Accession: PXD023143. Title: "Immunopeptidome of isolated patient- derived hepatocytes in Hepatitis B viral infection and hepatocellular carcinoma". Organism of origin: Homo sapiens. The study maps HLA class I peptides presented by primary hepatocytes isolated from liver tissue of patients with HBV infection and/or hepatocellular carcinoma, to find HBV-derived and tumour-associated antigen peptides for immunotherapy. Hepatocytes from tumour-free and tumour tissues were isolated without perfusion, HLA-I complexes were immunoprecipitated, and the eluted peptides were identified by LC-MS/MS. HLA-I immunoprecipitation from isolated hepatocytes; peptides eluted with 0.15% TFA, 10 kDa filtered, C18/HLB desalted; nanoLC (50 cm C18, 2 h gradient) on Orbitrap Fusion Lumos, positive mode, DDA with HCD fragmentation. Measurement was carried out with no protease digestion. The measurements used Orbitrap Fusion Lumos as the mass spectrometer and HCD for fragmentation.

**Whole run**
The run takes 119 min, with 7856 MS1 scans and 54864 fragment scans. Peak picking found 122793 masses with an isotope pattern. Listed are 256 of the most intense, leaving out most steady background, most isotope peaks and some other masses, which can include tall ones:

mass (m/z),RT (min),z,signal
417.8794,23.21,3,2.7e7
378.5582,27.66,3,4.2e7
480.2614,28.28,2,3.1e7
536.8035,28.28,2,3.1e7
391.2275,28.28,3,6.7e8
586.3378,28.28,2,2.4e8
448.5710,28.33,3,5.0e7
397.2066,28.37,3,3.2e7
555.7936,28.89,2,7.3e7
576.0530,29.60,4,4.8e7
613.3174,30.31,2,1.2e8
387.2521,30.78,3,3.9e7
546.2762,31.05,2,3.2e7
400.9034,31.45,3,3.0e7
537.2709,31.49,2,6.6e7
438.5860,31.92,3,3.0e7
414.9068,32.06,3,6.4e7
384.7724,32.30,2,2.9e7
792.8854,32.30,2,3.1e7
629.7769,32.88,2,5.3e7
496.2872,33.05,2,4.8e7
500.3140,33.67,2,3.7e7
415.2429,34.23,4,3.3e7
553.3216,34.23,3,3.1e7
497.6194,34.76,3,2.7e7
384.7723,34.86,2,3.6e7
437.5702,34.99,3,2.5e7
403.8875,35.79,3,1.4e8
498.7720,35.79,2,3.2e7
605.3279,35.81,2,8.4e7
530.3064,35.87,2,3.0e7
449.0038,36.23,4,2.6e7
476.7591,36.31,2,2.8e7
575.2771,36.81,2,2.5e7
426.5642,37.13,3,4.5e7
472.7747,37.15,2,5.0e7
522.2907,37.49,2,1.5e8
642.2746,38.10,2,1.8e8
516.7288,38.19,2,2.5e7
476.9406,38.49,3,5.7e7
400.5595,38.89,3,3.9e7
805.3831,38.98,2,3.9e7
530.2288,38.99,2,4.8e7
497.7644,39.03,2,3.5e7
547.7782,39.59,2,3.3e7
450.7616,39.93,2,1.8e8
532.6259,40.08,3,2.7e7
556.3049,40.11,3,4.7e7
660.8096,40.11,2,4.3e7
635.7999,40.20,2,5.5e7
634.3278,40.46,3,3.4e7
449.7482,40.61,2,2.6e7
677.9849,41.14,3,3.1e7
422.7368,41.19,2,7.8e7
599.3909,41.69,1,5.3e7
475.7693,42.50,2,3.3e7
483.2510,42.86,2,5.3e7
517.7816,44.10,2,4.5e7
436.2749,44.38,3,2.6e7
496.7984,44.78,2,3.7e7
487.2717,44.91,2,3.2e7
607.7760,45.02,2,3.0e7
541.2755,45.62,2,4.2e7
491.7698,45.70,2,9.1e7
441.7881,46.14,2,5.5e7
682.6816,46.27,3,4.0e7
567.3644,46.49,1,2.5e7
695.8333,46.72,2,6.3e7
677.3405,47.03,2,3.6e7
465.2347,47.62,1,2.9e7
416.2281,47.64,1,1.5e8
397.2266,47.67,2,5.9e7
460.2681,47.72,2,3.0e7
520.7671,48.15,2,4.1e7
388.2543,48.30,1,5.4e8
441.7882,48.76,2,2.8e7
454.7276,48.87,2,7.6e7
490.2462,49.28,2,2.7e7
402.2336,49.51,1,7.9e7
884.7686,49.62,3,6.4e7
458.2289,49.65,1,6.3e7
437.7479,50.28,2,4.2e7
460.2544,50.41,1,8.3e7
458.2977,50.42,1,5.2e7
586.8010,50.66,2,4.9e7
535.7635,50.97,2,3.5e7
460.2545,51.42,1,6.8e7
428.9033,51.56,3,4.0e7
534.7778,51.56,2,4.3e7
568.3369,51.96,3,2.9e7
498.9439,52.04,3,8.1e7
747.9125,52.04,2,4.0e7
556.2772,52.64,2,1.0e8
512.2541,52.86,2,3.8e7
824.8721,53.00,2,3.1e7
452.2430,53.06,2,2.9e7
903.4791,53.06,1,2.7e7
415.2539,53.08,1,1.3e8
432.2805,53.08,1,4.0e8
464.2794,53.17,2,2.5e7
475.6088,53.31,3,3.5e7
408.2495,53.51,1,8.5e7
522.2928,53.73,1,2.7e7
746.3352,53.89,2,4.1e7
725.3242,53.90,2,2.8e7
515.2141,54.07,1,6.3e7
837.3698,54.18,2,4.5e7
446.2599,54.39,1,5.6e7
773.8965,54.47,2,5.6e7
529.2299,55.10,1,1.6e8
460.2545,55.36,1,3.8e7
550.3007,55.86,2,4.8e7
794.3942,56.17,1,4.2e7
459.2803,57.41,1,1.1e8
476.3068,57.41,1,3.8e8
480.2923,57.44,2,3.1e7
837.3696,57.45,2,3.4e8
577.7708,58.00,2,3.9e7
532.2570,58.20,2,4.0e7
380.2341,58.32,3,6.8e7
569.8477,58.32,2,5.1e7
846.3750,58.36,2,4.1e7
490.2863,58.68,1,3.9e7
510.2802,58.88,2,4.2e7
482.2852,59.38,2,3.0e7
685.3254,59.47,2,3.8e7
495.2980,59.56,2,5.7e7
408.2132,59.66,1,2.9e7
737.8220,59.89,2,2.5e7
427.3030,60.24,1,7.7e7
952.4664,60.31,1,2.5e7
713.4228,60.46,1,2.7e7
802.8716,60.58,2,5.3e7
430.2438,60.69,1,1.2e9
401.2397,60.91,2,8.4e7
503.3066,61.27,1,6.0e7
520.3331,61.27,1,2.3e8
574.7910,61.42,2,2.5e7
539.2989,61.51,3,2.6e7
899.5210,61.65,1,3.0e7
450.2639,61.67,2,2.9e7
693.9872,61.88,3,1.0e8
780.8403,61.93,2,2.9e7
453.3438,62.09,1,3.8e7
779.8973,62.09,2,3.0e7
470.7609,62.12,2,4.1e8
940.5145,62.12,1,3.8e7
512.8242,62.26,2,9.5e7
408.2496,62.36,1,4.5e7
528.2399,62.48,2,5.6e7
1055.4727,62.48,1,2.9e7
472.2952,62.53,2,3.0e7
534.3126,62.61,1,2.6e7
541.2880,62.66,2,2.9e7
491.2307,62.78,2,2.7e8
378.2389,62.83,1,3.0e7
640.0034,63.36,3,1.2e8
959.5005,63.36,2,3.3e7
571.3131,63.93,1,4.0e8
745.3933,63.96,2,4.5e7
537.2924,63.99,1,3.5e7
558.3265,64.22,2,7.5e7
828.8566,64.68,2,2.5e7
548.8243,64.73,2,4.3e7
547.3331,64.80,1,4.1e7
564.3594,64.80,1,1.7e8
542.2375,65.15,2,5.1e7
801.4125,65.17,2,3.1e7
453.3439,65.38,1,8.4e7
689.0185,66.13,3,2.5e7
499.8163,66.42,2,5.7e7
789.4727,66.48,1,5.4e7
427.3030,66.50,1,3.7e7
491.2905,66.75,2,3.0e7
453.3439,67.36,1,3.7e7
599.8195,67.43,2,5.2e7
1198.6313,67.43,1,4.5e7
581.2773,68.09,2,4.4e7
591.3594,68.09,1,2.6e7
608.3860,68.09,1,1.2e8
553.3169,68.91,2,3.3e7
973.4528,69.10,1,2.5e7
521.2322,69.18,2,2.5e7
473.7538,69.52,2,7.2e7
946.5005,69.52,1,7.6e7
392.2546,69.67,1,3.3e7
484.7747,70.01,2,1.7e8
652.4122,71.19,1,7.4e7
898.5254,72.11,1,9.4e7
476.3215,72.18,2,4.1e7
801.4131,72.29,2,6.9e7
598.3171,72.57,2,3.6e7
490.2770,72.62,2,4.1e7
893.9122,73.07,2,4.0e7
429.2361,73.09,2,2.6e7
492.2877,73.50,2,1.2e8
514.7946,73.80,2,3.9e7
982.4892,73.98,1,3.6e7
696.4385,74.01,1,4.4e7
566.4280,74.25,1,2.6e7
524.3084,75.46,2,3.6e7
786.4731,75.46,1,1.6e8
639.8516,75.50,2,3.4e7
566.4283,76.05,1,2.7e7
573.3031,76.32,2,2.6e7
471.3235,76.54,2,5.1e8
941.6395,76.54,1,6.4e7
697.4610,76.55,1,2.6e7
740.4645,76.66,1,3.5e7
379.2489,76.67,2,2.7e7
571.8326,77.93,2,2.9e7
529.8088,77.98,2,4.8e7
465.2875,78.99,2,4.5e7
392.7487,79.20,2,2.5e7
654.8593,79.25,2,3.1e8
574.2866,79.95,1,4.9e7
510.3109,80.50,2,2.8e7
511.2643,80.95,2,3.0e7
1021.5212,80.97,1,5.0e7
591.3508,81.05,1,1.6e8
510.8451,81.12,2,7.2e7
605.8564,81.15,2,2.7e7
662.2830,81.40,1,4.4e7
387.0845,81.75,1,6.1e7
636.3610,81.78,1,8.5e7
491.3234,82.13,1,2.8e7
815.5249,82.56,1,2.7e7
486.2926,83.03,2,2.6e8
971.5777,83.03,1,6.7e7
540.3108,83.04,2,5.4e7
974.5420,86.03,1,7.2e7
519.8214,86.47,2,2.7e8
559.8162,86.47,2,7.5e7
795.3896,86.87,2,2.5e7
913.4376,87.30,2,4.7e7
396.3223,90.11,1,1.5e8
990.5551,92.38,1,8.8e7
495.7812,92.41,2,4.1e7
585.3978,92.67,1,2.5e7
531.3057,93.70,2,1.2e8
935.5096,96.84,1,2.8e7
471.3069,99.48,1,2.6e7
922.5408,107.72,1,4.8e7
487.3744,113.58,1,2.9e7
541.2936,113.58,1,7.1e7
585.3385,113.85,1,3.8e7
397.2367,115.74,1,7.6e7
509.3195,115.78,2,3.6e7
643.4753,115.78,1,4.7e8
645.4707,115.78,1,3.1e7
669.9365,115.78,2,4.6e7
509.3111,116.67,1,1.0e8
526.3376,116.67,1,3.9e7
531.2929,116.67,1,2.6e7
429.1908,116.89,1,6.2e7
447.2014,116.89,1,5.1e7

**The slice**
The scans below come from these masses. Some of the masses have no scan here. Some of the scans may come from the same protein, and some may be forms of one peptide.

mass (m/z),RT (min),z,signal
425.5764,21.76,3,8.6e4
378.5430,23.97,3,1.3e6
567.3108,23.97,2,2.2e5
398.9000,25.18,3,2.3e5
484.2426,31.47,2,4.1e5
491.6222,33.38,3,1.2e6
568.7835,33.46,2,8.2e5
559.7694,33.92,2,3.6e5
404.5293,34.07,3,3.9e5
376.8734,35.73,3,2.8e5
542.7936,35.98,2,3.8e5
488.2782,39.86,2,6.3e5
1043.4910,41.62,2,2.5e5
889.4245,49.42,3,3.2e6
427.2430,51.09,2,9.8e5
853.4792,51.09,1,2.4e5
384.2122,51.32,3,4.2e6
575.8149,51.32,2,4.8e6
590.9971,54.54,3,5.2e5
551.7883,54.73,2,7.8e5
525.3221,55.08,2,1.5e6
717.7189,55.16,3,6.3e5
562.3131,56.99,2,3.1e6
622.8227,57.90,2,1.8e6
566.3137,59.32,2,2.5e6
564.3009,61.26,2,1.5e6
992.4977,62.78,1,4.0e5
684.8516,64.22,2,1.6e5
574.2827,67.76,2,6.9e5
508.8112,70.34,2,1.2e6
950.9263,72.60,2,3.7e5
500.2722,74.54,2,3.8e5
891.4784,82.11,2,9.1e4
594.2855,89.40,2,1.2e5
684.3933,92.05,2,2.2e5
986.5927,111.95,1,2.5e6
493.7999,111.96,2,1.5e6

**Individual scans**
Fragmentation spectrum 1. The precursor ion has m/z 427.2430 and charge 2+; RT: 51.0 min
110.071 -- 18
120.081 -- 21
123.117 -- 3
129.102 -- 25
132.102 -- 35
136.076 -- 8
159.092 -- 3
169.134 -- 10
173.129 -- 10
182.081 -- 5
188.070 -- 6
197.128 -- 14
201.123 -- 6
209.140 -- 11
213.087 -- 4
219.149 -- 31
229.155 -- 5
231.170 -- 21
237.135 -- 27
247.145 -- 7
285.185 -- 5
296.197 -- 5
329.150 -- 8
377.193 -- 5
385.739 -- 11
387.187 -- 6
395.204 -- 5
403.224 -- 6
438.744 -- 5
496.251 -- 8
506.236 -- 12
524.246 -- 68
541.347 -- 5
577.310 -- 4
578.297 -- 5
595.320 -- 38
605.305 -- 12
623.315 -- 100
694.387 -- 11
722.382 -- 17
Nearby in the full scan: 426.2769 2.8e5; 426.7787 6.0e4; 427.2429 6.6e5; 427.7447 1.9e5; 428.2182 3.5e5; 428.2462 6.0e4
Candidates:
* HVGTEVVL	almost certain
Assignments: [(110.071, "immonium H"), (132.102, "y1+"), (209.140, "a2+"), (231.170, "y2+"), (237.135, "b2+"), (377.193, "b4-H2O+"), (387.187, "internal VGTE"), (395.204, "b4+"), (496.251, "a5+"), (506.236, "b5-H2O+"), (524.246, "b5+"), (595.320, "a6+"), (605.305, "b6-H2O+"), (623.315, "b6+"), (694.387, "a7+"), (722.382, "b7+")]

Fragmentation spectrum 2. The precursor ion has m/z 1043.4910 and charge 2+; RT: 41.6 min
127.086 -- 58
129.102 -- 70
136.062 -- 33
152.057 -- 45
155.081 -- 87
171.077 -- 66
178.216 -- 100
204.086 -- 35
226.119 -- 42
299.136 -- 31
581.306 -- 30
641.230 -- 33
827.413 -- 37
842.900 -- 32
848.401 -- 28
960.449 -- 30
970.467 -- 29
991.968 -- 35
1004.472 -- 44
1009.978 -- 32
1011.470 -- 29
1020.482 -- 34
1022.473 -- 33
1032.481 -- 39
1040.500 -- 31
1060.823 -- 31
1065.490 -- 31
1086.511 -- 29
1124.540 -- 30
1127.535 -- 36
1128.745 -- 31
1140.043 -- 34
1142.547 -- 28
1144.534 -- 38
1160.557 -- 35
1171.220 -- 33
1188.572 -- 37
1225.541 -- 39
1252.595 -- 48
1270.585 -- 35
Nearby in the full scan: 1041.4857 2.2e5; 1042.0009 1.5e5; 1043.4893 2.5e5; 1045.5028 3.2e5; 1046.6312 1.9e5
Candidates: unknown

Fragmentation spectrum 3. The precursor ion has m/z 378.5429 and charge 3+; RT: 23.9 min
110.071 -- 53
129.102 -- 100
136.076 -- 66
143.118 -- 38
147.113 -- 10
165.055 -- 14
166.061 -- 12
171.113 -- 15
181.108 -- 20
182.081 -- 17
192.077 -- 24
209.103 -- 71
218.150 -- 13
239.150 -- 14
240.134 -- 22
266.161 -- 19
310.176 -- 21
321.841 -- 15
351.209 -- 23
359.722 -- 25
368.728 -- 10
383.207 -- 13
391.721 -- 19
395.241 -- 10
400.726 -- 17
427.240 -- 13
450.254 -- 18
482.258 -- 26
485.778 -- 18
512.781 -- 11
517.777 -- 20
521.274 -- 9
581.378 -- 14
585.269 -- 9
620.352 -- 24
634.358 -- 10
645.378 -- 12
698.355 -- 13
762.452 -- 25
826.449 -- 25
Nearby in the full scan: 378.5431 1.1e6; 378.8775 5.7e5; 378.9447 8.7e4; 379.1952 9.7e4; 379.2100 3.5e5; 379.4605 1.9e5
Candidates:
* VAHKIM(+15.99)QKY	almost certain
Assignments: [(110.071, "immonium H"), (136.076, "immonium Y"), (143.118, "a2+"), (171.113, "b2+"), (182.081, "y1+"), (310.176, "y2+"), (321.841, "y7+++"), (482.258, "y7++"), (485.778, "y8-CH4SO++"), (517.777, "y8++"), (521.274, "y4-CH4SO+"), (585.269, "y4+"), (634.358, "y5-CH4SO+"), (698.355, "y5+"), (762.452, "y6-CH4SO+"), (826.449, "y6+")]

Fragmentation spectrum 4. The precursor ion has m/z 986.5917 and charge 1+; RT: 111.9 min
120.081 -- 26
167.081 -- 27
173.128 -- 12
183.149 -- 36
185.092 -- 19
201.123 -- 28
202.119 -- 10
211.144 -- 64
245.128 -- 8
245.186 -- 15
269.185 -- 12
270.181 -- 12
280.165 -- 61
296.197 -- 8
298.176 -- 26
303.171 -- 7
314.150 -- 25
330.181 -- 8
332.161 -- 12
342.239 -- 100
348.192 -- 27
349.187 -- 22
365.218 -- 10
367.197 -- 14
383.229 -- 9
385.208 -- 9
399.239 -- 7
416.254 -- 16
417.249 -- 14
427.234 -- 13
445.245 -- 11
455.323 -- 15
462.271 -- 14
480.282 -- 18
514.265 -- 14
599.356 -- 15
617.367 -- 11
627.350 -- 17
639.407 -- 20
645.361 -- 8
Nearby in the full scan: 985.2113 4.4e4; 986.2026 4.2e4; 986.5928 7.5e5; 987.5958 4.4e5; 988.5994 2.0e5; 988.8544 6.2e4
Candidates:
* SLFPSLPLL	almost certain
Assignments: [(120.081, "immonium F"), (173.128, "a2+"), (201.123, "b2+"), (245.186, "y2+"), (280.165, "internal PSL-H2O"), (298.176, "internal PSL"), (314.150, "internal FPS-H2O"), (332.161, "internal FPS"), (342.239, "y3+"), (348.192, "b3+"), (417.249, "a4+"), (427.234, "b4-H2O+"), (445.245, "b4+"), (455.323, "y4+"), (514.265, "b5-H2O+"), (617.367, "a6+"), (627.350, "b6-H2O+"), (639.407, "y6+"), (645.361, "b6+")]

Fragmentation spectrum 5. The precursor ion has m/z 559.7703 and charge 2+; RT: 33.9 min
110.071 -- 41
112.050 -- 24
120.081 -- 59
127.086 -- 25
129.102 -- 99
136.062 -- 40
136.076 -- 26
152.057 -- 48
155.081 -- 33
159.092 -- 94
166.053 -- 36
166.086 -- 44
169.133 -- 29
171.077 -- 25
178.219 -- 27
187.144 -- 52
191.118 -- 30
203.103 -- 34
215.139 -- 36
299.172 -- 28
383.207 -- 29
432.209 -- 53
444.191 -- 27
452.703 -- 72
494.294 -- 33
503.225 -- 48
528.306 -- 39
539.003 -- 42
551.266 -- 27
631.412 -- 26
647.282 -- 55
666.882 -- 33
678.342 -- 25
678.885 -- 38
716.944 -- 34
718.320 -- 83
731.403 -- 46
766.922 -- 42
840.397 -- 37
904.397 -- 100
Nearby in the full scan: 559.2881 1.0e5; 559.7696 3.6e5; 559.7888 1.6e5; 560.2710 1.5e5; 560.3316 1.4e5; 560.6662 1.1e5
Candidates:
* LTWASHEKM(+15.99)	almost certain
Assignments: [(110.071, "immonium H"), (159.092, "immonium W"), (166.053, "y1+"), (187.144, "a2+"), (215.139, "b2+"), (383.207, "b3-H2O+"), (444.191, "y7-NH3++"), (452.703, "y7++"), (503.225, "y8++"), (647.282, "y5+"), (678.342, "b6-H2O+"), (718.320, "y6+"), (840.397, "y7-CH4SO+"), (904.397, "y7+")]

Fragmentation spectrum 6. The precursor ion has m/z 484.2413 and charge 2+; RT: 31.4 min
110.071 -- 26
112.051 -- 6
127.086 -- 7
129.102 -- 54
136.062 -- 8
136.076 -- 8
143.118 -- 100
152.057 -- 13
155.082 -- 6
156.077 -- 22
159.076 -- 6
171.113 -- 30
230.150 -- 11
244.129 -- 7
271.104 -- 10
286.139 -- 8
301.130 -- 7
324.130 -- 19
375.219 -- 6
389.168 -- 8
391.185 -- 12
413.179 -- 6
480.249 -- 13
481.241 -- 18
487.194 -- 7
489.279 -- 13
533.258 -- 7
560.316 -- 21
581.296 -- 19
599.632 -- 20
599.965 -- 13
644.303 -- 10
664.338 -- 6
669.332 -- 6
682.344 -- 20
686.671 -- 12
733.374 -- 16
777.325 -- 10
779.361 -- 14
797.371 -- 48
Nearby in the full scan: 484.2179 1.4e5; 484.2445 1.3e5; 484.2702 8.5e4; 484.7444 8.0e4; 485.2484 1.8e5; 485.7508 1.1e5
Candidates:
* GLDTTKSM(+15.99)V	almost certain
Assignments: [(143.118, "a2+"), (171.113, "b2+"), (286.139, "b3+"), (480.249, "y4+"), (581.296, "y5+"), (664.338, "y6-H2O+"), (682.344, "y6+"), (733.374, "y7-CH4SO+"), (779.361, "y7-H2O+"), (797.371, "y7+")]

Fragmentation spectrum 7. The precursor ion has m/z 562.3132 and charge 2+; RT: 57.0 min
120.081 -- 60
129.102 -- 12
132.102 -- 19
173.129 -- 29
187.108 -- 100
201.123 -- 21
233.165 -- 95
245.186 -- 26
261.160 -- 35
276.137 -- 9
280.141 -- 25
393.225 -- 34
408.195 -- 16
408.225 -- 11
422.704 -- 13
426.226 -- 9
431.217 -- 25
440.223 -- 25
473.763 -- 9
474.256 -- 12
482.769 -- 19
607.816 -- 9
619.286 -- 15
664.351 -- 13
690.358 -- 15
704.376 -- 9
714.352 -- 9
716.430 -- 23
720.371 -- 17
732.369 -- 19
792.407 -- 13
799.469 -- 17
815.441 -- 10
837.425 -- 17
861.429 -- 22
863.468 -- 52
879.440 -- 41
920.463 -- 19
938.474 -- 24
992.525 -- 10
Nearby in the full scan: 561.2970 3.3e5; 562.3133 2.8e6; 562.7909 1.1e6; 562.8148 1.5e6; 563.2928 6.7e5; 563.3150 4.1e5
Candidates:
* FLM(+15.99)KQQSLL	almost certain
Assignments: [(120.081, "immonium F"), (132.102, "y1+"), (173.129, "internal SL-CO"), (201.123, "internal SL"), (233.165, "a2+"), (245.186, "y2+"), (261.160, "b2+"), (276.137, "internal M(+15.99)K"), (408.195, "b3+"), (431.217, "b7-H2O++"), (440.223, "b7++"), (664.351, "b5+"), (716.430, "y6+"), (792.407, "b6+"), (799.469, "y7-CH4SO+"), (815.441, "b7-CH4SO+"), (861.429, "b7-H2O+"), (863.468, "y7+"), (879.440, "b7+"), (992.525, "b8+")]

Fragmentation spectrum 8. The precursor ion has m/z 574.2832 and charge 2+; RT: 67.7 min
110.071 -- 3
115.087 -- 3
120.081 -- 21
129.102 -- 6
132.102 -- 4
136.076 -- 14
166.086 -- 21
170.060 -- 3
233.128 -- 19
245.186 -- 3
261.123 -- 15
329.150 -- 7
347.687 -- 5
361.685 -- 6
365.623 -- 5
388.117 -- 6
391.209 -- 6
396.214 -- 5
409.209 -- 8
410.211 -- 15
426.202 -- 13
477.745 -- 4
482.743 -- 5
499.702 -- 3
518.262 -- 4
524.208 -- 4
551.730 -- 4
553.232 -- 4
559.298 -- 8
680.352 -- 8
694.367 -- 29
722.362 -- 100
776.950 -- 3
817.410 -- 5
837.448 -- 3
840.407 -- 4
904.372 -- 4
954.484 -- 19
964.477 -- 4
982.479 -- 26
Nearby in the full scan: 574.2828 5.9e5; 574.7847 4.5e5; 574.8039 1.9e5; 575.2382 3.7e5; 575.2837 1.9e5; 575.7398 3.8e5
Candidates:
* FSRPAYPYF	almost certain
Assignments: [(120.081, "immonium F"), (136.076, "immonium Y"), (166.086, "y1+"), (233.128, "internal YP-CO"), (261.123, "internal YP"), (329.150, "y2+"), (361.685, "b6++"), (391.209, "b3+"), (410.211, "b7++"), (426.202, "y3+"), (559.298, "b5+"), (694.367, "a6+"), (722.362, "b6+"), (954.484, "a8+"), (964.477, "b8-H2O+"), (982.479, "b8+")]

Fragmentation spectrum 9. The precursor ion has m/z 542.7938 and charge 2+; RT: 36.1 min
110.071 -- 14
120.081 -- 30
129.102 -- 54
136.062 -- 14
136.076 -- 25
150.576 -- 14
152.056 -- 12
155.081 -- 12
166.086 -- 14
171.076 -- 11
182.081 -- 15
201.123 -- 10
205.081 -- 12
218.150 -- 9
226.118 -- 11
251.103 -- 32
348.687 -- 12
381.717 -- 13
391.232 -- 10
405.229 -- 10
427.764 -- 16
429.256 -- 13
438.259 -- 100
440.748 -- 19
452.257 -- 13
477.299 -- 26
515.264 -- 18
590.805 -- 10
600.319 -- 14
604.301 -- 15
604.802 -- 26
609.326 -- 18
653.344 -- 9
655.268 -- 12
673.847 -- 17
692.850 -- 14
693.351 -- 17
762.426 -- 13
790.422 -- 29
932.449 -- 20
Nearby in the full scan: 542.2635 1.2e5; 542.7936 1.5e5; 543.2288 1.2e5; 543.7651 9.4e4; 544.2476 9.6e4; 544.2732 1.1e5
Candidates:
* ASRPKSYIY	highly likely
Assignments: [(136.076, "immonium Y"), (182.081, "y1+"), (452.257, "b8++"), (762.426, "a7+"), (790.422, "b7+")]

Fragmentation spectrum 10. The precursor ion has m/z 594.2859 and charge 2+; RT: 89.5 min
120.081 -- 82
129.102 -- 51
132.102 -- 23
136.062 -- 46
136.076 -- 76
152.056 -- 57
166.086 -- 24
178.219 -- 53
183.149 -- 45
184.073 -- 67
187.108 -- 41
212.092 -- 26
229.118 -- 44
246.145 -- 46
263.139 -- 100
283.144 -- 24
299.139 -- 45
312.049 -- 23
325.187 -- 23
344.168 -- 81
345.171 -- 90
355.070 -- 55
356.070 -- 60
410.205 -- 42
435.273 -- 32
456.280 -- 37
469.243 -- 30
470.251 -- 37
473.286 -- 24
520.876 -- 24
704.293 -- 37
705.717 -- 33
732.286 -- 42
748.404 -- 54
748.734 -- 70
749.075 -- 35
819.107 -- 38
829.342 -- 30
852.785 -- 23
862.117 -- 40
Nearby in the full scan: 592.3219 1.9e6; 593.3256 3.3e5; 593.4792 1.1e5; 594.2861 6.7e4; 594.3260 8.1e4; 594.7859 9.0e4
Candidates:
* YYEEFPINL	almost certain
Assignments: [(120.081, "immonium F"), (132.102, "y1+"), (136.076, "immonium Y"), (229.118, "y2-NH3+"), (246.145, "y2+"), (299.139, "a2+"), (325.187, "internal PIN"), (456.280, "y4+"), (704.293, "a5+"), (732.286, "b5+"), (829.342, "b6+")]

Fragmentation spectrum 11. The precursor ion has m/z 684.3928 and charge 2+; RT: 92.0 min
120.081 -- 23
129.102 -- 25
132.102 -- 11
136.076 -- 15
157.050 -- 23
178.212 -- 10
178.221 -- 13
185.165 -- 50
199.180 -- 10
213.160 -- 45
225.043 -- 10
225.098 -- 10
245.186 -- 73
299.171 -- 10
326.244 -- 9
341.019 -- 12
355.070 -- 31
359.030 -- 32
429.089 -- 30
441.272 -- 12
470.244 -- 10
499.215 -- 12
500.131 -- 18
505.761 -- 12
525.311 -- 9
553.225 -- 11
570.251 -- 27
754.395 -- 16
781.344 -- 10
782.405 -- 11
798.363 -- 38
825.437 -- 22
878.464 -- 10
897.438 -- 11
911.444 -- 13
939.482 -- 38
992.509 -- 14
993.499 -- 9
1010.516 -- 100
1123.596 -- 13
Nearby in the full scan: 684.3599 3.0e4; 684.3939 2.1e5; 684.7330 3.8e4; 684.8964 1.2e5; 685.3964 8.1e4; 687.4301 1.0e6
Candidates:
* VILDPDTANAILL	almost certain
Assignments: [(132.102, "y1+"), (185.165, "a2+"), (213.160, "b2+"), (245.186, "y2+"), (299.171, "internal NAI"), (326.244, "b3+"), (441.272, "b4+"), (499.215, "internal PDTAN"), (570.251, "internal PDTANA"), (754.395, "b7+"), (825.437, "b8+"), (939.482, "b9+"), (992.509, "b10-H2O+"), (1010.516, "b10+"), (1123.596, "b11+")]

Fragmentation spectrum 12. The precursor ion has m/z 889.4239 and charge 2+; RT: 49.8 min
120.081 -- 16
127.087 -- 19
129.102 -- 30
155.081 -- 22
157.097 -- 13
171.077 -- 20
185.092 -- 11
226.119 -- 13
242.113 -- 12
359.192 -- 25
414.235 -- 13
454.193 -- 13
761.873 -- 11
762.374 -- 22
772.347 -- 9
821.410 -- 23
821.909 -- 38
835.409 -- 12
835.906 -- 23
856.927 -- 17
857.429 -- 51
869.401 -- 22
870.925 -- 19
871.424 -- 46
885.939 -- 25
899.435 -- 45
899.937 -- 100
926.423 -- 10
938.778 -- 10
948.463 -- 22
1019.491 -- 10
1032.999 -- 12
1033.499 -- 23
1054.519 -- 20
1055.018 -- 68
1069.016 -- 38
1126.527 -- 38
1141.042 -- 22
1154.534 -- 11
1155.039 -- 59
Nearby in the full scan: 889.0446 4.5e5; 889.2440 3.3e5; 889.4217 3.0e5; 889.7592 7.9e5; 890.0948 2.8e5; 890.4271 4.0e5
Candidates: unknown

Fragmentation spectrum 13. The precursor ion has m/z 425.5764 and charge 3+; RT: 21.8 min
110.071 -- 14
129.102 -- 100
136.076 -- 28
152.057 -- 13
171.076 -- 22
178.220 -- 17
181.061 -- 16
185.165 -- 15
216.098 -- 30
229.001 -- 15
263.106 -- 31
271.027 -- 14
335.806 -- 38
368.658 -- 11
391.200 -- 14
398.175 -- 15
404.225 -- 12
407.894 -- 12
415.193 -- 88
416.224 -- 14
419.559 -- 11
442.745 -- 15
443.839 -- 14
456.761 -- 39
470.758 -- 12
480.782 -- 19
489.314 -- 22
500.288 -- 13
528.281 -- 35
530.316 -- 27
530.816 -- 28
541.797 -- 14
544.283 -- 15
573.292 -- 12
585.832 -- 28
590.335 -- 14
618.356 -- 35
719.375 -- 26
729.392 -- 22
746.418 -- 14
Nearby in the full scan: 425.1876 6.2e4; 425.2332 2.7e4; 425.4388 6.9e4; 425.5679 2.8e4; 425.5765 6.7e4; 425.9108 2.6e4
Candidates:
* SQVLKEAKKPM(+15.99)	almost certain
Assignments: [(216.098, "b2+"), (263.106, "y2+"), (391.200, "y3+"), (480.782, "y8++"), (530.316, "y9++"), (530.816, "y9++ 13C"), (585.832, "y10-NH3++"), (590.335, "y5+"), (719.375, "y6+")]

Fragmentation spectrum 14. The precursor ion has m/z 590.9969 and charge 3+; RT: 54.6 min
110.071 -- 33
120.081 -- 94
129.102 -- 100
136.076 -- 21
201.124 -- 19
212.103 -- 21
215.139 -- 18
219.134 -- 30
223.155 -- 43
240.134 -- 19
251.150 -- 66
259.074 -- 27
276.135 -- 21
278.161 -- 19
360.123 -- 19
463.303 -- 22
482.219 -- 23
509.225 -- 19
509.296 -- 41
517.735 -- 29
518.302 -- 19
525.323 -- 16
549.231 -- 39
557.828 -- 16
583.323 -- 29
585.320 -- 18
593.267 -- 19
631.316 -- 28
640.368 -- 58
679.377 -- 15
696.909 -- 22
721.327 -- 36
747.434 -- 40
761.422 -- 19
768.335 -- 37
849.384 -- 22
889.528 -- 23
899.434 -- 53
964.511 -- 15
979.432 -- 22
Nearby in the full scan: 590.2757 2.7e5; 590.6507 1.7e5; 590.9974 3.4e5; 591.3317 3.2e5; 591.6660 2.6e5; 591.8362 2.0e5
Candidates:
* HLLVESKNLDFQKTV	highly likely
Assignments: [(110.071, "immonium H"), (120.081, "immonium F"), (201.124, "y2-H2O+"), (219.134, "y2+"), (223.155, "a2+"), (251.150, "b2+"), (463.303, "b4+"), (509.296, "b9-NH3++"), (585.320, "precursor-NH3+++"), (679.377, "b6+"), (964.511, "y8+")]

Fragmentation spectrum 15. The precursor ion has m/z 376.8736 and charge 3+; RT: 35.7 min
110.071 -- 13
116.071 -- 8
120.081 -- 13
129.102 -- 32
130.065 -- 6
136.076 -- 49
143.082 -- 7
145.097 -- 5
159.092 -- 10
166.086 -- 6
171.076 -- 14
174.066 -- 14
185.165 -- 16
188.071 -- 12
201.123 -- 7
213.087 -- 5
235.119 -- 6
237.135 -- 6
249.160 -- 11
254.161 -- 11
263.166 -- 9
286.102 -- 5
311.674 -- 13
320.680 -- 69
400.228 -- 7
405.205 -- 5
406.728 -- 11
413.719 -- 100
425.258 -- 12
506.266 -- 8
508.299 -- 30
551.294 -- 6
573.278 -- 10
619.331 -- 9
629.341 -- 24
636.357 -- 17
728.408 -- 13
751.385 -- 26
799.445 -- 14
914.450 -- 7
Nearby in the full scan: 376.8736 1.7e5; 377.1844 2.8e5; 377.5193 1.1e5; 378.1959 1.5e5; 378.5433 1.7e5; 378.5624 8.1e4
Candidates:
* VETAVKRYY	highly likely
Assignments: [(136.076, "immonium Y"), (201.123, "a2+"), (400.228, "y6++"), (506.266, "y8-H2O++"), (629.341, "y4+"), (728.408, "y5+"), (799.445, "y6+")]

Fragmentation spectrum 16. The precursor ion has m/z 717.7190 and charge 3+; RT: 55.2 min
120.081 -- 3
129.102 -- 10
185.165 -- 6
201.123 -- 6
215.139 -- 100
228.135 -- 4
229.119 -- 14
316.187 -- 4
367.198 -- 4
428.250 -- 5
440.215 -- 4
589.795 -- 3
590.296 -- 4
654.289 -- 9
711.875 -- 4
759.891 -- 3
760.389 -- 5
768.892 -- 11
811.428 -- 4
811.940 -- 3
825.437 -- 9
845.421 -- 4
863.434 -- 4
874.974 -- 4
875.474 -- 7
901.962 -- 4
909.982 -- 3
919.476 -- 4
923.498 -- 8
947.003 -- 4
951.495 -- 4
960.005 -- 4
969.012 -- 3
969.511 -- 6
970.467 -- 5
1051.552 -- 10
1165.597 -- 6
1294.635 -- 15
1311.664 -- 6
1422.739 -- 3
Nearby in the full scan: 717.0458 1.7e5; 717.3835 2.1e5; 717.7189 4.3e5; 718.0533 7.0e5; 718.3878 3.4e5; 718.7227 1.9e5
Candidates:
* VEVGPRDGLQNEKNIVSTPV	almost certain
Assignments: [(201.123, "a2+"), (215.139, "y2+"), (228.135, "internal NI"), (229.119, "b2+"), (316.187, "y3+"), (367.198, "b4-H2O+"), (711.875, "b13++"), (759.891, "b14-H2O++"), (760.389, "b14-NH3++"), (768.892, "b14++"), (825.437, "b15++"), (874.974, "b16++"), (875.474, "y16-NH3++"), (909.982, "b17-NH3++"), (923.498, "b9+"), (960.005, "b18-H2O++"), (969.012, "b18++"), (969.511, "y9-NH3+"), (1051.552, "b10+"), (1165.597, "b11+"), (1294.635, "b12+"), (1422.739, "b13+")]

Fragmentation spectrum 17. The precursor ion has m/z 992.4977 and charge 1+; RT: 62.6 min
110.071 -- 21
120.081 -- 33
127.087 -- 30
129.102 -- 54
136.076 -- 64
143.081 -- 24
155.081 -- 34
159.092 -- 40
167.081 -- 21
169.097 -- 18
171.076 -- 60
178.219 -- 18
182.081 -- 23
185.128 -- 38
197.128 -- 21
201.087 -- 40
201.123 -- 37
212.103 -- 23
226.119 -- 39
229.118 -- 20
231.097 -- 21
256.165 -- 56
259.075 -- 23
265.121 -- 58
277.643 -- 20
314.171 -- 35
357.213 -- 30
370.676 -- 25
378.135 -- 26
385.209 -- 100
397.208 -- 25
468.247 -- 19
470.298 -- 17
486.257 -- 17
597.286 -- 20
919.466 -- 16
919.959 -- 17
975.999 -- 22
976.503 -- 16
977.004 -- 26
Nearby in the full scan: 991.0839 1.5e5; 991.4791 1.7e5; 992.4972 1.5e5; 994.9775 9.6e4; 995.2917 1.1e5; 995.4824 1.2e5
Candidates:
* ALAEITEM(+15.99)V	more likely than not
* ALAETIEM(+15.99)V	less likely
These differ by one swap of neighbours.
Assignments (first sequence): [(185.128, "b2+"), (201.123, "y2-CH4SO+"), (256.165, "b3+"), (265.121, "y2+"), (314.171, "internal LAE"), (357.213, "a4+"), (378.135, "internal TEM(+15.99)"), (385.209, "b4+")]

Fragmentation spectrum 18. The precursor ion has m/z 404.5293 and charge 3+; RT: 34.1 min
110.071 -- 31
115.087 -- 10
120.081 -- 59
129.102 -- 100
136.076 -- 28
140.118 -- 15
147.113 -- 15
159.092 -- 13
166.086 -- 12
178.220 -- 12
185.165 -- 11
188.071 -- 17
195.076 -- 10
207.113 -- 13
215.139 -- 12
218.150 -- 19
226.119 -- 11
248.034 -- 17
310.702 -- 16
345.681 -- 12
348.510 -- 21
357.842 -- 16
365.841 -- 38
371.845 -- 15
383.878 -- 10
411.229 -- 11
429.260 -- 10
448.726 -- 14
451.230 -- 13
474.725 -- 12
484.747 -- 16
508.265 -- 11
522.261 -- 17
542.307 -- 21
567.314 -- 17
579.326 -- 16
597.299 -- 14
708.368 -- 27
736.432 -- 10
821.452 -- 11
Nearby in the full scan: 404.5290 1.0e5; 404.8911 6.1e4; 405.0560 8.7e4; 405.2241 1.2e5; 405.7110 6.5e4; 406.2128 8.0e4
Candidates:
* NEM(+15.99)IEKREF	almost certain
Assignments: [(120.081, "immonium F"), (166.086, "y1+"), (226.119, "y3++"), (345.681, "y5-H2O++"), (411.229, "y6++"), (451.230, "y3+"), (484.747, "y7++"), (579.326, "y4+"), (708.368, "y5+"), (821.452, "y6+")]

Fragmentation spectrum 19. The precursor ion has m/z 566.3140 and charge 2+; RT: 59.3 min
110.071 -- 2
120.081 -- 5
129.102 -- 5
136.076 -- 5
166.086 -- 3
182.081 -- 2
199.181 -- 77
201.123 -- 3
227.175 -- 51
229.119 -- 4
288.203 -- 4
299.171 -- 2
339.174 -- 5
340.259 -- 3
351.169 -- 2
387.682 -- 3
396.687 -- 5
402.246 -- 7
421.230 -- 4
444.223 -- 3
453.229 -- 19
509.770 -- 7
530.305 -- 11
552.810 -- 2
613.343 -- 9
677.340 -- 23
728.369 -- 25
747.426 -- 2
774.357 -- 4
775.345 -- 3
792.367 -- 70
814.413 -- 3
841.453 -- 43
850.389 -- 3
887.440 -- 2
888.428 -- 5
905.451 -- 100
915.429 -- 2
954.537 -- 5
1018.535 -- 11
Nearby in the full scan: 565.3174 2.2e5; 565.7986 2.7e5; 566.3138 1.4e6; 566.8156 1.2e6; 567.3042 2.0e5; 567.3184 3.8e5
Candidates:
* LLLDM(+15.99)QNRL	almost certain
Assignments: [(199.181, "a2+"), (201.123, "internal LD-CO"), (227.175, "b2+"), (229.119, "internal LD"), (288.203, "y2+"), (339.174, "y5++"), (340.259, "b3+"), (387.682, "y6-H2O++"), (396.687, "y6++"), (402.246, "y3+"), (421.230, "y7-CH4SO++"), (444.223, "y7-H2O++"), (453.229, "y7++"), (509.770, "y8++"), (530.305, "y4+"), (613.343, "y5-CH4SO+"), (677.340, "y5+"), (728.369, "y6-CH4SO+"), (774.357, "y6-H2O+"), (775.345, "y6-NH3+"), (792.367, "y6+"), (841.453, "y7-CH4SO+"), (887.440, "y7-H2O+"), (888.428, "y7-NH3+"), (905.451, "y7+"), (954.537, "y8-CH4SO+"), (1018.535, "y8+")]

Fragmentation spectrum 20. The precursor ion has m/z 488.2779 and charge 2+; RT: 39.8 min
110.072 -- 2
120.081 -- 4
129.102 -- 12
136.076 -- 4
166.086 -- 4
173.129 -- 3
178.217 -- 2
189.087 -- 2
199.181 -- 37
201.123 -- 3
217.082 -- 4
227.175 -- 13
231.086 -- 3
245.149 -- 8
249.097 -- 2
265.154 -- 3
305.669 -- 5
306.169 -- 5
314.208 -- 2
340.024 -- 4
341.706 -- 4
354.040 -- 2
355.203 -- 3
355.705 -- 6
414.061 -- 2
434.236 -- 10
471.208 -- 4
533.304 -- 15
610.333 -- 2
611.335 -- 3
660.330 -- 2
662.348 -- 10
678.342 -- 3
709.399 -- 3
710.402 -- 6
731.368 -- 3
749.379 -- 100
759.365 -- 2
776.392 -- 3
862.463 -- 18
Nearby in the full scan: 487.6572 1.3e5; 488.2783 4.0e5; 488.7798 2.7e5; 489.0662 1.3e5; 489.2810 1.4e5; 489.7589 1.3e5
Candidates:
* ILSEVSTRA	almost certain
Assignments: [(173.129, "internal LS-CO"), (189.087, "internal ST"), (199.181, "a2+"), (201.123, "internal LS"), (217.082, "internal SE"), (227.175, "b2+"), (314.208, "b3+"), (434.236, "y4+"), (533.304, "y5+"), (611.335, "b6-H2O+"), (662.348, "y6+"), (731.368, "y7-H2O+"), (749.379, "y7+"), (862.463, "y8+")]

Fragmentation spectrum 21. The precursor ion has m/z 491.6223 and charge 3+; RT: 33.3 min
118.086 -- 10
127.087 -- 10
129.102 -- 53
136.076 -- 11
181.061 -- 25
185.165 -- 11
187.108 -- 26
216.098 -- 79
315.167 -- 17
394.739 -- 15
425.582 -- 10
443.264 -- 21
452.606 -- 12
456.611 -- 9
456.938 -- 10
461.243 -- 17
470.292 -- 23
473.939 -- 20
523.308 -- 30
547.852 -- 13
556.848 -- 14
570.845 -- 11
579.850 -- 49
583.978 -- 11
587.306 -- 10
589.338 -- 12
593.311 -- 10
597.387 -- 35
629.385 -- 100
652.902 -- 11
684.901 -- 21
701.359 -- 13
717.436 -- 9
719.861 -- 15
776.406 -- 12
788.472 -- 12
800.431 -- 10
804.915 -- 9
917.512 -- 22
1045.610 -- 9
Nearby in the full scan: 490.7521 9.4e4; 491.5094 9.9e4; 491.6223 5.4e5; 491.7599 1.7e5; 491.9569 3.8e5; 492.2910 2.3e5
Relative to scan 13, the neutral mass is about 198.14 Da heavier. Shared peaks include that scan's b2+. Shifted by that mass, divided by the ion's charge: scan 13's y2+ to 461.243 (y4+ here), y3+ to 589.338 (y5+ here), y5+ to 788.472 (y7+ here), y6+ to 917.512 (y8+ here), y8++ to 579.850 (y10++ here).
Candidates:
* SQVLKEAKKPM(+15.99)VV	almost certain
Assignments: [(118.086, "y1+"), (216.098, "b2+"), (315.167, "b3+"), (394.739, "y7++"), (461.243, "y4+"), (470.292, "precursor-CH4SO+++"), (523.308, "y9++"), (547.852, "y10-CH4SO++"), (570.845, "y10-H2O++"), (579.850, "y10++"), (589.338, "y5+"), (597.387, "y11-CH4SO++"), (629.385, "y11++"), (684.901, "y12-NH3++"), (717.436, "y6+"), (788.472, "y7+"), (917.512, "y8+"), (1045.610, "y9+")]

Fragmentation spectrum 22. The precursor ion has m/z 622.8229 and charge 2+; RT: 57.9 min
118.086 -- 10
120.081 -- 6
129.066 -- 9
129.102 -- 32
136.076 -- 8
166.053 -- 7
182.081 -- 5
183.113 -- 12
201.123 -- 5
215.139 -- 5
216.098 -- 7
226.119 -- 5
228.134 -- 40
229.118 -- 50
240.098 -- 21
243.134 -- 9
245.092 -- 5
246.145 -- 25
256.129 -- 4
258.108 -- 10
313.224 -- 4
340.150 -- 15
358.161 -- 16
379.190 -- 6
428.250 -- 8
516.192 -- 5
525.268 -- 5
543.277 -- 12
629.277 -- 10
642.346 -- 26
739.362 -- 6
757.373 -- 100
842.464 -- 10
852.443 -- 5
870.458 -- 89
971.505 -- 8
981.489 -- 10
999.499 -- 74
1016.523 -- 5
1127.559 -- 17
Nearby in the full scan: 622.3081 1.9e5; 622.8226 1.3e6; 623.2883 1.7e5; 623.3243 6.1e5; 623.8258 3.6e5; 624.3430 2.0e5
Candidates:
* KLADDVDLEQV	almost certain
Assignments: [(118.086, "y1+"), (215.139, "internal LE-CO"), (228.134, "y2-H2O+"), (229.118, "y2-NH3+"), (240.098, "internal EQ-H2O"), (243.134, "internal LE"), (246.145, "y2+"), (258.108, "internal EQ"), (313.224, "b3+"), (358.161, "y3-NH3+"), (379.190, "b7++"), (428.250, "b4+"), (525.268, "b5-H2O+"), (543.277, "b5+"), (642.346, "b6+"), (739.362, "b7-H2O+"), (757.373, "b7+"), (842.464, "a8+"), (852.443, "b8-H2O+"), (870.458, "b8+"), (971.505, "a9+"), (981.489, "b9-H2O+"), (999.499, "b9+"), (1127.559, "b10+")]

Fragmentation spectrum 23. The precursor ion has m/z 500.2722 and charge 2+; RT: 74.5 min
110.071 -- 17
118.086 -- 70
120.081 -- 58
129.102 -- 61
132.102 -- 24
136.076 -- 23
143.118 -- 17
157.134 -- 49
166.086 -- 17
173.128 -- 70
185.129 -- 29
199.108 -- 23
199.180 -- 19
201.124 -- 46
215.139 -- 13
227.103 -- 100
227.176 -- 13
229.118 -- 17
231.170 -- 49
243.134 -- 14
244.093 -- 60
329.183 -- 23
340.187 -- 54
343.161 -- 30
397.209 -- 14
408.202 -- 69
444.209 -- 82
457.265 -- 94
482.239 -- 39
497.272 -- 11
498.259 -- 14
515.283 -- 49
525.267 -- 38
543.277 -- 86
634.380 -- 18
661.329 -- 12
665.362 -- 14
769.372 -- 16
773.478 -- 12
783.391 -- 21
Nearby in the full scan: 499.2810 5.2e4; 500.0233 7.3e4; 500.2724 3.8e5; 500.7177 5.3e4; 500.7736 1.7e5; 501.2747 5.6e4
Candidates:
* SLQDVPELV	almost certain
Assignments: [(118.086, "y1+"), (173.128, "a2+"), (201.124, "b2+"), (231.170, "y2+"), (329.183, "b3+"), (340.187, "internal PEL"), (343.161, "internal QDV"), (444.209, "b4+"), (457.265, "y4+"), (515.283, "a5+"), (525.267, "b5-H2O+"), (543.277, "b5+"), (769.372, "b7+")]

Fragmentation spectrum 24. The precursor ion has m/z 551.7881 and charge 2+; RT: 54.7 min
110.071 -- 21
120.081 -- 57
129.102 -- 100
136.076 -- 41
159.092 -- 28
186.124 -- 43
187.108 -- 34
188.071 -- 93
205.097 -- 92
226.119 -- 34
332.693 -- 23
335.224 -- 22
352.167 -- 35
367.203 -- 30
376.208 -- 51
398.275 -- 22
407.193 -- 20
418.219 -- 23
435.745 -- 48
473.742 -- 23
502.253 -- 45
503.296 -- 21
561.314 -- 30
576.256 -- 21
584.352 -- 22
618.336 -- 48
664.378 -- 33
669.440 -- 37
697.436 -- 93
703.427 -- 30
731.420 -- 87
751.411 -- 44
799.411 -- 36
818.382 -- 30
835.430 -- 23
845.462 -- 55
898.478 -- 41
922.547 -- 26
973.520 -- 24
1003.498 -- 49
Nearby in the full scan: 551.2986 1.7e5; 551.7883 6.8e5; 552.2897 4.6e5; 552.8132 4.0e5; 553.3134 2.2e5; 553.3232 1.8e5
Candidates:
* VGKIEHSFW	almost certain
Assignments: [(110.071, "immonium H"), (120.081, "immonium F"), (129.102, "a2+"), (159.092, "immonium W"), (186.124, "internal GK"), (205.097, "y1+"), (332.693, "b6++"), (352.167, "y2+"), (367.203, "b7-H2O++"), (376.208, "b7++"), (398.275, "b4+"), (473.742, "y7++"), (502.253, "y8++"), (576.256, "y4+"), (664.378, "b6+"), (751.411, "b7+"), (818.382, "y6+"), (898.478, "b8+"), (1003.498, "y8+")]
Apparently also in the isolation window: LTVRNLPQY, 2+, precursor 552.31. Ions: y3+ 407.193, b5+ 584.352, b6+ 697.436, b8+ 922.547

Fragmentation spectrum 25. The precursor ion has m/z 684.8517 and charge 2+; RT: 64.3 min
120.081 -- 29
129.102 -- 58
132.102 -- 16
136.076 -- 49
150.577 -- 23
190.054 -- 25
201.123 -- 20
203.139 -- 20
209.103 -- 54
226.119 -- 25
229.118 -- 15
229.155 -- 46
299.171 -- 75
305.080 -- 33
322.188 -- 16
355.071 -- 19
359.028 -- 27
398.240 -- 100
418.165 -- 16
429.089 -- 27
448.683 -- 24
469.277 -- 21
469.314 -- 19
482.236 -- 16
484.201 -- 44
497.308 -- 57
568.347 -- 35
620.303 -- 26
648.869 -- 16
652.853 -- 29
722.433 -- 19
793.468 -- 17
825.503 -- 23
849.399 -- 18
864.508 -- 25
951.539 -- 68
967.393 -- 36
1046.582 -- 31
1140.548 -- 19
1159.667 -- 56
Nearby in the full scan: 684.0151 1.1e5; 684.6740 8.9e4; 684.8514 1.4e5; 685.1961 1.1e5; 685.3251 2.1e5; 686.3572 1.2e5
Candidates:
* (+42.01)-M(+15.99)DLSAASHRIPL	almost certain
Assignments: [(132.102, "y1+"), (190.054, "b1+"), (229.155, "y2+"), (305.080, "b2+"), (418.165, "b3+"), (652.853, "precursor-CH4SO++"), (722.433, "y6+"), (793.468, "y7+"), (864.508, "y8+"), (951.539, "y9+"), (1140.548, "b10+")]

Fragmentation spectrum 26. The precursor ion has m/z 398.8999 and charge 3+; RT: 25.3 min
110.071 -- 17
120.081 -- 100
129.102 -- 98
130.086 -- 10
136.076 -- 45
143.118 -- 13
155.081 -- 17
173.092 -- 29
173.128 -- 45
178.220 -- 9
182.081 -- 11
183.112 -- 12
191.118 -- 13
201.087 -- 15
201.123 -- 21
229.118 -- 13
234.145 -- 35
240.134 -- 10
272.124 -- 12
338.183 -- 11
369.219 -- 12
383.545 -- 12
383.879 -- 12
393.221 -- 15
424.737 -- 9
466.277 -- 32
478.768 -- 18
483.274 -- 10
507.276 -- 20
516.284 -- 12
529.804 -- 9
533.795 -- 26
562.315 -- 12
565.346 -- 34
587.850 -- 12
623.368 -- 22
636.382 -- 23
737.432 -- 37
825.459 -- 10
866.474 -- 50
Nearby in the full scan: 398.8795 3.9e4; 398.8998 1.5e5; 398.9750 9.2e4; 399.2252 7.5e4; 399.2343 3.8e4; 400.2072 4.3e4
Candidates:
* KTVETAVKRY	almost certain
Assignments: [(136.076, "immonium Y"), (182.081, "y1+"), (338.183, "y2+"), (369.219, "y6++"), (393.221, "precursor-NH3+++"), (424.737, "y7-H2O++"), (466.277, "y3+"), (483.274, "y8++"), (533.795, "y9++"), (565.346, "y4+"), (636.382, "y5+"), (737.432, "y6+"), (866.474, "y7+")]

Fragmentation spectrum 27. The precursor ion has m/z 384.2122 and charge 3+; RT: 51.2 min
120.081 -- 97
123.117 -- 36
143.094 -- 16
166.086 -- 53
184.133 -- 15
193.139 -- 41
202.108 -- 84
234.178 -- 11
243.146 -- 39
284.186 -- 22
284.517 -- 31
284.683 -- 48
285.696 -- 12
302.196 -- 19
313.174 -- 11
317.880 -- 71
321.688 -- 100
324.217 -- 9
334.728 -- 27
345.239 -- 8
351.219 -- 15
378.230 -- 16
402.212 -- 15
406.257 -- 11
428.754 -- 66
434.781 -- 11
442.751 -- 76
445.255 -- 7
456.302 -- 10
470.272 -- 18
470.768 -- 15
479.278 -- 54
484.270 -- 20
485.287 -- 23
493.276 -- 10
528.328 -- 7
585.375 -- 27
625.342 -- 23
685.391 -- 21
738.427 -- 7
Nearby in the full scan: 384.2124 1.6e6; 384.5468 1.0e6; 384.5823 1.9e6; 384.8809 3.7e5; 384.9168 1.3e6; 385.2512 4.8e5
Candidates:
* RTLRDIETF	almost certain
Assignments: [(120.081, "immonium F"), (166.086, "y1+"), (313.174, "b5-NH3++"), (321.688, "b5++"), (378.230, "b6++"), (442.751, "b7++"), (484.270, "b8-H2O++"), (493.276, "b8++"), (625.342, "b5-NH3+"), (738.427, "b6-NH3+")]

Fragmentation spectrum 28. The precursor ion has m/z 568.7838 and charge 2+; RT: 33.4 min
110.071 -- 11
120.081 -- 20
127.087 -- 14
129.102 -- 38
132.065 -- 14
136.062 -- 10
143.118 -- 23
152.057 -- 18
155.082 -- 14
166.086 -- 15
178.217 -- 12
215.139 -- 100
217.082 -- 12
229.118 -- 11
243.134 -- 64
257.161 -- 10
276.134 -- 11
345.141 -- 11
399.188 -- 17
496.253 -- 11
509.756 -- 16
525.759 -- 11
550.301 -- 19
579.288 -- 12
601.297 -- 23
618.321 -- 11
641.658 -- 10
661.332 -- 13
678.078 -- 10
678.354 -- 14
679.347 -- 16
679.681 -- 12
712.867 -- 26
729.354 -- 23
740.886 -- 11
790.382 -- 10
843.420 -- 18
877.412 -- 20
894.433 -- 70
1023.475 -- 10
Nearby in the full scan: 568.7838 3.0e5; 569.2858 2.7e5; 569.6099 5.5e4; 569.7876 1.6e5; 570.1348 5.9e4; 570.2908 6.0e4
Candidates:
* LESEQKQQF	almost certain
Assignments: [(120.081, "immonium F"), (166.086, "y1+"), (215.139, "a2+"), (217.082, "internal ES"), (243.134, "b2+"), (257.161, "internal QK"), (276.134, "y2-H2O+"), (345.141, "internal SEQ"), (550.301, "y4+"), (661.332, "y5-NH3+"), (678.354, "y5+"), (843.420, "b7+"), (877.412, "y7-NH3+"), (894.433, "y7+"), (1023.475, "y8+")]

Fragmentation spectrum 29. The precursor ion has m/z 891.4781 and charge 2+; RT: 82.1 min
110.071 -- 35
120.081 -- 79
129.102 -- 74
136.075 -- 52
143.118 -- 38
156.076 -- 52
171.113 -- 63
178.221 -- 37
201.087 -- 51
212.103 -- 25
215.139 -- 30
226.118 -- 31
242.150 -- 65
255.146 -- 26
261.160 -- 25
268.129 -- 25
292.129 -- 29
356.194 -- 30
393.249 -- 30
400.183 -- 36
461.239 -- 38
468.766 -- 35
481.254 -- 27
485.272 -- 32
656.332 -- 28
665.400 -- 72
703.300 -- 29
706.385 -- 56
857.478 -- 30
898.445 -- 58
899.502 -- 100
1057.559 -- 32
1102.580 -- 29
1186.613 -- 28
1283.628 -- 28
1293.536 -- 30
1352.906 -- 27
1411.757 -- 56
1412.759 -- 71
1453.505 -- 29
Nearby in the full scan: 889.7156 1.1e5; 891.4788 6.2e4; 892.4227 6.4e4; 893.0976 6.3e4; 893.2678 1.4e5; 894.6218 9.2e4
Candidates:
* GLAEPSTNISFPLVTVH	almost certain
Assignments: [(110.071, "immonium H"), (120.081, "immonium F"), (143.118, "a2+"), (156.076, "y1+"), (171.113, "b2+"), (201.087, "internal AE"), (242.150, "b3+"), (255.146, "y2+"), (356.194, "y3+"), (400.183, "internal PSTN"), (656.332, "b7+"), (665.400, "y6+"), (706.385, "y13++"), (899.502, "y8+"), (1411.757, "y13+"), (1412.759, "y13+ 13C")]

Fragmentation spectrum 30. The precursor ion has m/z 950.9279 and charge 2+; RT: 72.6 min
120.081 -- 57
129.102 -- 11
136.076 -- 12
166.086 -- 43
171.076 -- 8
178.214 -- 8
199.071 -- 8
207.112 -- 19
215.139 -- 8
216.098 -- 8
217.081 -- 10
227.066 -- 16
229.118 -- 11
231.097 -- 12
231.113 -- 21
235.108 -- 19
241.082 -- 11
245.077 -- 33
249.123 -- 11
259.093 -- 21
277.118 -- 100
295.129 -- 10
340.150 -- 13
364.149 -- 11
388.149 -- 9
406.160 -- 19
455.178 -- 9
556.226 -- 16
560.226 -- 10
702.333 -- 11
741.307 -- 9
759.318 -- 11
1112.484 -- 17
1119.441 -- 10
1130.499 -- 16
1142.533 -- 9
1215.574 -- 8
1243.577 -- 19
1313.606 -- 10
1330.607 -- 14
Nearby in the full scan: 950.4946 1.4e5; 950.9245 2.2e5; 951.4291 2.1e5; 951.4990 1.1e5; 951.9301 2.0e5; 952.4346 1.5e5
Candidates:
* EDLDTNADKQLSFEEF	highly likely
Assignments: [(120.081, "immonium F"), (166.086, "y1+"), (207.112, "internal SF-CO"), (216.098, "internal TN"), (217.081, "a2+"), (227.066, "b2-H2O+"), (229.118, "internal DL"), (231.097, "internal EE-CO"), (235.108, "internal SF"), (241.082, "internal EE-H2O"), (245.077, "b2+"), (259.093, "internal EE"), (277.118, "y2-H2O+"), (295.129, "y2+"), (340.150, "b3-H2O+"), (364.149, "internal SFE"), (406.160, "y3-H2O+"), (455.178, "b4-H2O+"), (556.226, "b5-H2O+"), (741.307, "b7-H2O+"), (759.318, "b7+"), (1112.484, "b10-H2O+"), (1130.499, "b10+"), (1142.533, "y9+"), (1243.577, "b11+"), (1330.607, "b12+")]

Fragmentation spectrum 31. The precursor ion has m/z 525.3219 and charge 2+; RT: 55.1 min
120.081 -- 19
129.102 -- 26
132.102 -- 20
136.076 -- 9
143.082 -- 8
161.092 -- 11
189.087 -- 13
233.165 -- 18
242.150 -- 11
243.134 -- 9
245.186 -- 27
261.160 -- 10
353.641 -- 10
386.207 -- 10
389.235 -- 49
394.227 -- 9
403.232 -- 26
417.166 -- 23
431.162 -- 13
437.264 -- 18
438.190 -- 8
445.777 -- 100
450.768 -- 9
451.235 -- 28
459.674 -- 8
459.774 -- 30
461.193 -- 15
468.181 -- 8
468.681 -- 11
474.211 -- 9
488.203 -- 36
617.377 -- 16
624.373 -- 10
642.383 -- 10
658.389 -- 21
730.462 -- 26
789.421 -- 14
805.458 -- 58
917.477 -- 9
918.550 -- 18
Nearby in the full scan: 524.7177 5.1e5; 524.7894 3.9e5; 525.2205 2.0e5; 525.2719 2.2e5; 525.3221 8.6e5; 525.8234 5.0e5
Candidates:
* STKKNVFII	highly likely
Assignments: [(120.081, "immonium F"), (132.102, "y1+"), (161.092, "a2+"), (189.087, "b2+"), (245.186, "y2+"), (394.227, "b7-H2O++"), (403.232, "b7++"), (450.768, "b8-H2O++"), (459.774, "b8++"), (658.389, "b6+"), (805.458, "b7+"), (918.550, "b8+")]

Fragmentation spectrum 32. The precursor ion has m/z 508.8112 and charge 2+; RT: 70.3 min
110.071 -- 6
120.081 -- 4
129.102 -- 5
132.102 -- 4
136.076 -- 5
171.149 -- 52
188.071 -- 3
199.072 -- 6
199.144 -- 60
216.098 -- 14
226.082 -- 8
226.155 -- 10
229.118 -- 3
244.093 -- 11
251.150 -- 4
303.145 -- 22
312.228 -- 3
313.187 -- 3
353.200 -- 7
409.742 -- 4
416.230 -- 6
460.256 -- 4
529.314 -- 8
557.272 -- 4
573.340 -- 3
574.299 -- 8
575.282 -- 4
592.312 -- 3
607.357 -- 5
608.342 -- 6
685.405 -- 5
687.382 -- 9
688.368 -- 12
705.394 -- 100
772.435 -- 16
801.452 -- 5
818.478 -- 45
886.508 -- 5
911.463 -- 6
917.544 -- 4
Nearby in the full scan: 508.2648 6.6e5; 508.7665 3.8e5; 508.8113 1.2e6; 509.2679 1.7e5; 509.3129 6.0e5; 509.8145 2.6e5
Candidates:
* VVIPKSFNL	almost certain
Assignments: [(120.081, "immonium F"), (132.102, "y1+"), (171.149, "a2+"), (199.144, "b2+"), (226.155, "internal PK"), (229.118, "y2-NH3+"), (312.228, "b3+"), (313.187, "internal PKS"), (353.200, "y6++"), (409.742, "y7++"), (460.256, "internal PKSF"), (574.299, "internal PKSFN"), (608.342, "y5+"), (687.382, "y6-H2O+"), (688.368, "y6-NH3+"), (705.394, "y6+"), (801.452, "y7-NH3+"), (818.478, "y7+"), (917.544, "y8+")]
Apparently also in the isolation window: NESGVLLHF, 2+, precursor 508.26. Ions: b2+ 244.093, y2+ 303.145, y3+ 416.230, y4+ 529.314, y6+ 685.405, y7+ 772.435

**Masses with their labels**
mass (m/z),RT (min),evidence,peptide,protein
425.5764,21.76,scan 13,SQVLKEAKKPM(+15.99),NDUFS1
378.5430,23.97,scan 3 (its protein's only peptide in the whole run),VAHKIM(+15.99)QKY,RBM17 (rests on one peptide)
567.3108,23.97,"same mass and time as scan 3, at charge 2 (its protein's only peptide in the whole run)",VAHKIM(+15.99)QKY,RBM17 (rests on one peptide)
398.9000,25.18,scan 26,KTVETAVKRY,MPEG1
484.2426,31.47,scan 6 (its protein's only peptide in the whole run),GLDTTKSM(+15.99)V,PLIN4 (rests on one peptide)
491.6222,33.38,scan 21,SQVLKEAKKPM(+15.99)VV,NDUFS1
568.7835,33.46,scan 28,LESEQKQQF,DTX3L
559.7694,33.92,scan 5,LTWASHEKM(+15.99),S100A9
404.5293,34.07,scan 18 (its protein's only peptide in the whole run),NEM(+15.99)IEKREF,MICU2 (rests on one peptide)
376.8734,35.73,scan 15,VETAVKRYY,MPEG1
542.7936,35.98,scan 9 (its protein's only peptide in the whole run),ASRPKSYIY,MTHFR (rests on one peptide)
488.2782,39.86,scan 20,ILSEVSTRA,DYNC1LI2
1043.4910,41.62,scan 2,not assigned,-
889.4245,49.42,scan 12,not assigned,-
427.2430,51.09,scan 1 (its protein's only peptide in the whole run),HVGTEVVL,FRRS1 (rests on one peptide)
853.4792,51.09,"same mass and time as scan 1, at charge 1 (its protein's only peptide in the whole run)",HVGTEVVL,FRRS1 (rests on one peptide)
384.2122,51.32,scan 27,RTLRDIETF,EIF4A1
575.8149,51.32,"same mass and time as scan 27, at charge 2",RTLRDIETF,EIF4A1
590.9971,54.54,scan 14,HLLVESKNLDFQKTV,LRPPRC
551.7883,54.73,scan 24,VGKIEHSFW,DDB1
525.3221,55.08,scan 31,STKKNVFII,VCP
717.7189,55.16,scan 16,VEVGPRDGLQNEKNIVSTPV,HMGCL
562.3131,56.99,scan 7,FLM(+15.99)KQQSLL,DYNC1LI2
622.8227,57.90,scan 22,KLADDVDLEQV,VCP
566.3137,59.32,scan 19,LLLDM(+15.99)QNRL,DDB1
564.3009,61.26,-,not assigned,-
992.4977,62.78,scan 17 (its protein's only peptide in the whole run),ALAEITEM(+15.99)V (uncertain),"FARP1, if the peptide is right (rests on one peptide)"
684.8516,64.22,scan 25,(+42.01)-M(+15.99)DLSAASHRIPL,AKR1D1
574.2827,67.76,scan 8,FSRPAYPYF,TRIM22
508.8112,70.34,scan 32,VVIPKSFNL,AKR1D1
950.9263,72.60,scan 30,EDLDTNADKQLSFEEF,S100A9
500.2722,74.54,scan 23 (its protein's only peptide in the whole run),SLQDVPELV,RFLNB (rests on one peptide)
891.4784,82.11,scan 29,GLAEPSTNISFPLVTVH,LRPPRC
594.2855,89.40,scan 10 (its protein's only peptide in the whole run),YYEEFPINL,GALNS (rests on one peptide)
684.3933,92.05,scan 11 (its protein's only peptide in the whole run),VILDPDTANAILL,BTN3A3 (rests on one peptide)
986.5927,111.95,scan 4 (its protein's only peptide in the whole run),SLFPSLPLL,MBL2 (rests on one peptide)
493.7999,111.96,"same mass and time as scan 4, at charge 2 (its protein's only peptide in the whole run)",SLFPSLPLL,MBL2 (rests on one peptide)

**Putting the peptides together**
- Scans 5 and 30: 2 peptides of Protein S100-A9 (S100A9, P06702). These scans cover residues 64-79 and 86-94 of its 114 residues.
- Scans 7 and 20: 2 peptides of Cytoplasmic dynein 1 light intermediate chain 2 (DYNC1LI2, O43237). These scans cover residues 39-47 and 362-370 of its 492 residues.
- Scans 13 and 21: 2 peptides of NADH-ubiquinone oxidoreductase 75 kDa subunit, mitochondrial (NDUFS1, P28331). These scans cover residues 463-475 of its 727 residues.
- Scans 14 and 29: 2 peptides of Leucine-rich PPR motif-containing protein, mitochondrial (LRPPRC, P42704). These scans cover residues 643-657 and 816-832 of its 1394 residues.
- Scans 15 and 26: 2 peptides of Macrophage-expressed gene 1 protein (MPEG1, Q2M385). These scans cover residues 332-342 of its 716 residues.
- Scans 19 and 24: 2 peptides of DNA damage-binding protein 1 (DDB1, Q16531). These scans cover residues 1050-1058 and 1065-1073 of its 1140 residues.
- Scans 22 and 31: 2 peptides of Transitional endoplasmic reticulum ATPase (VCP, P55072). These scans cover residues 389-399 and 612-620 of its 806 residues.
- Scans 25 and 32: 2 peptides of Aldo-keto reductase family 1 member D1 (AKR1D1, P51857). These scans cover residues 1-12 and 269-277 of its 326 residues.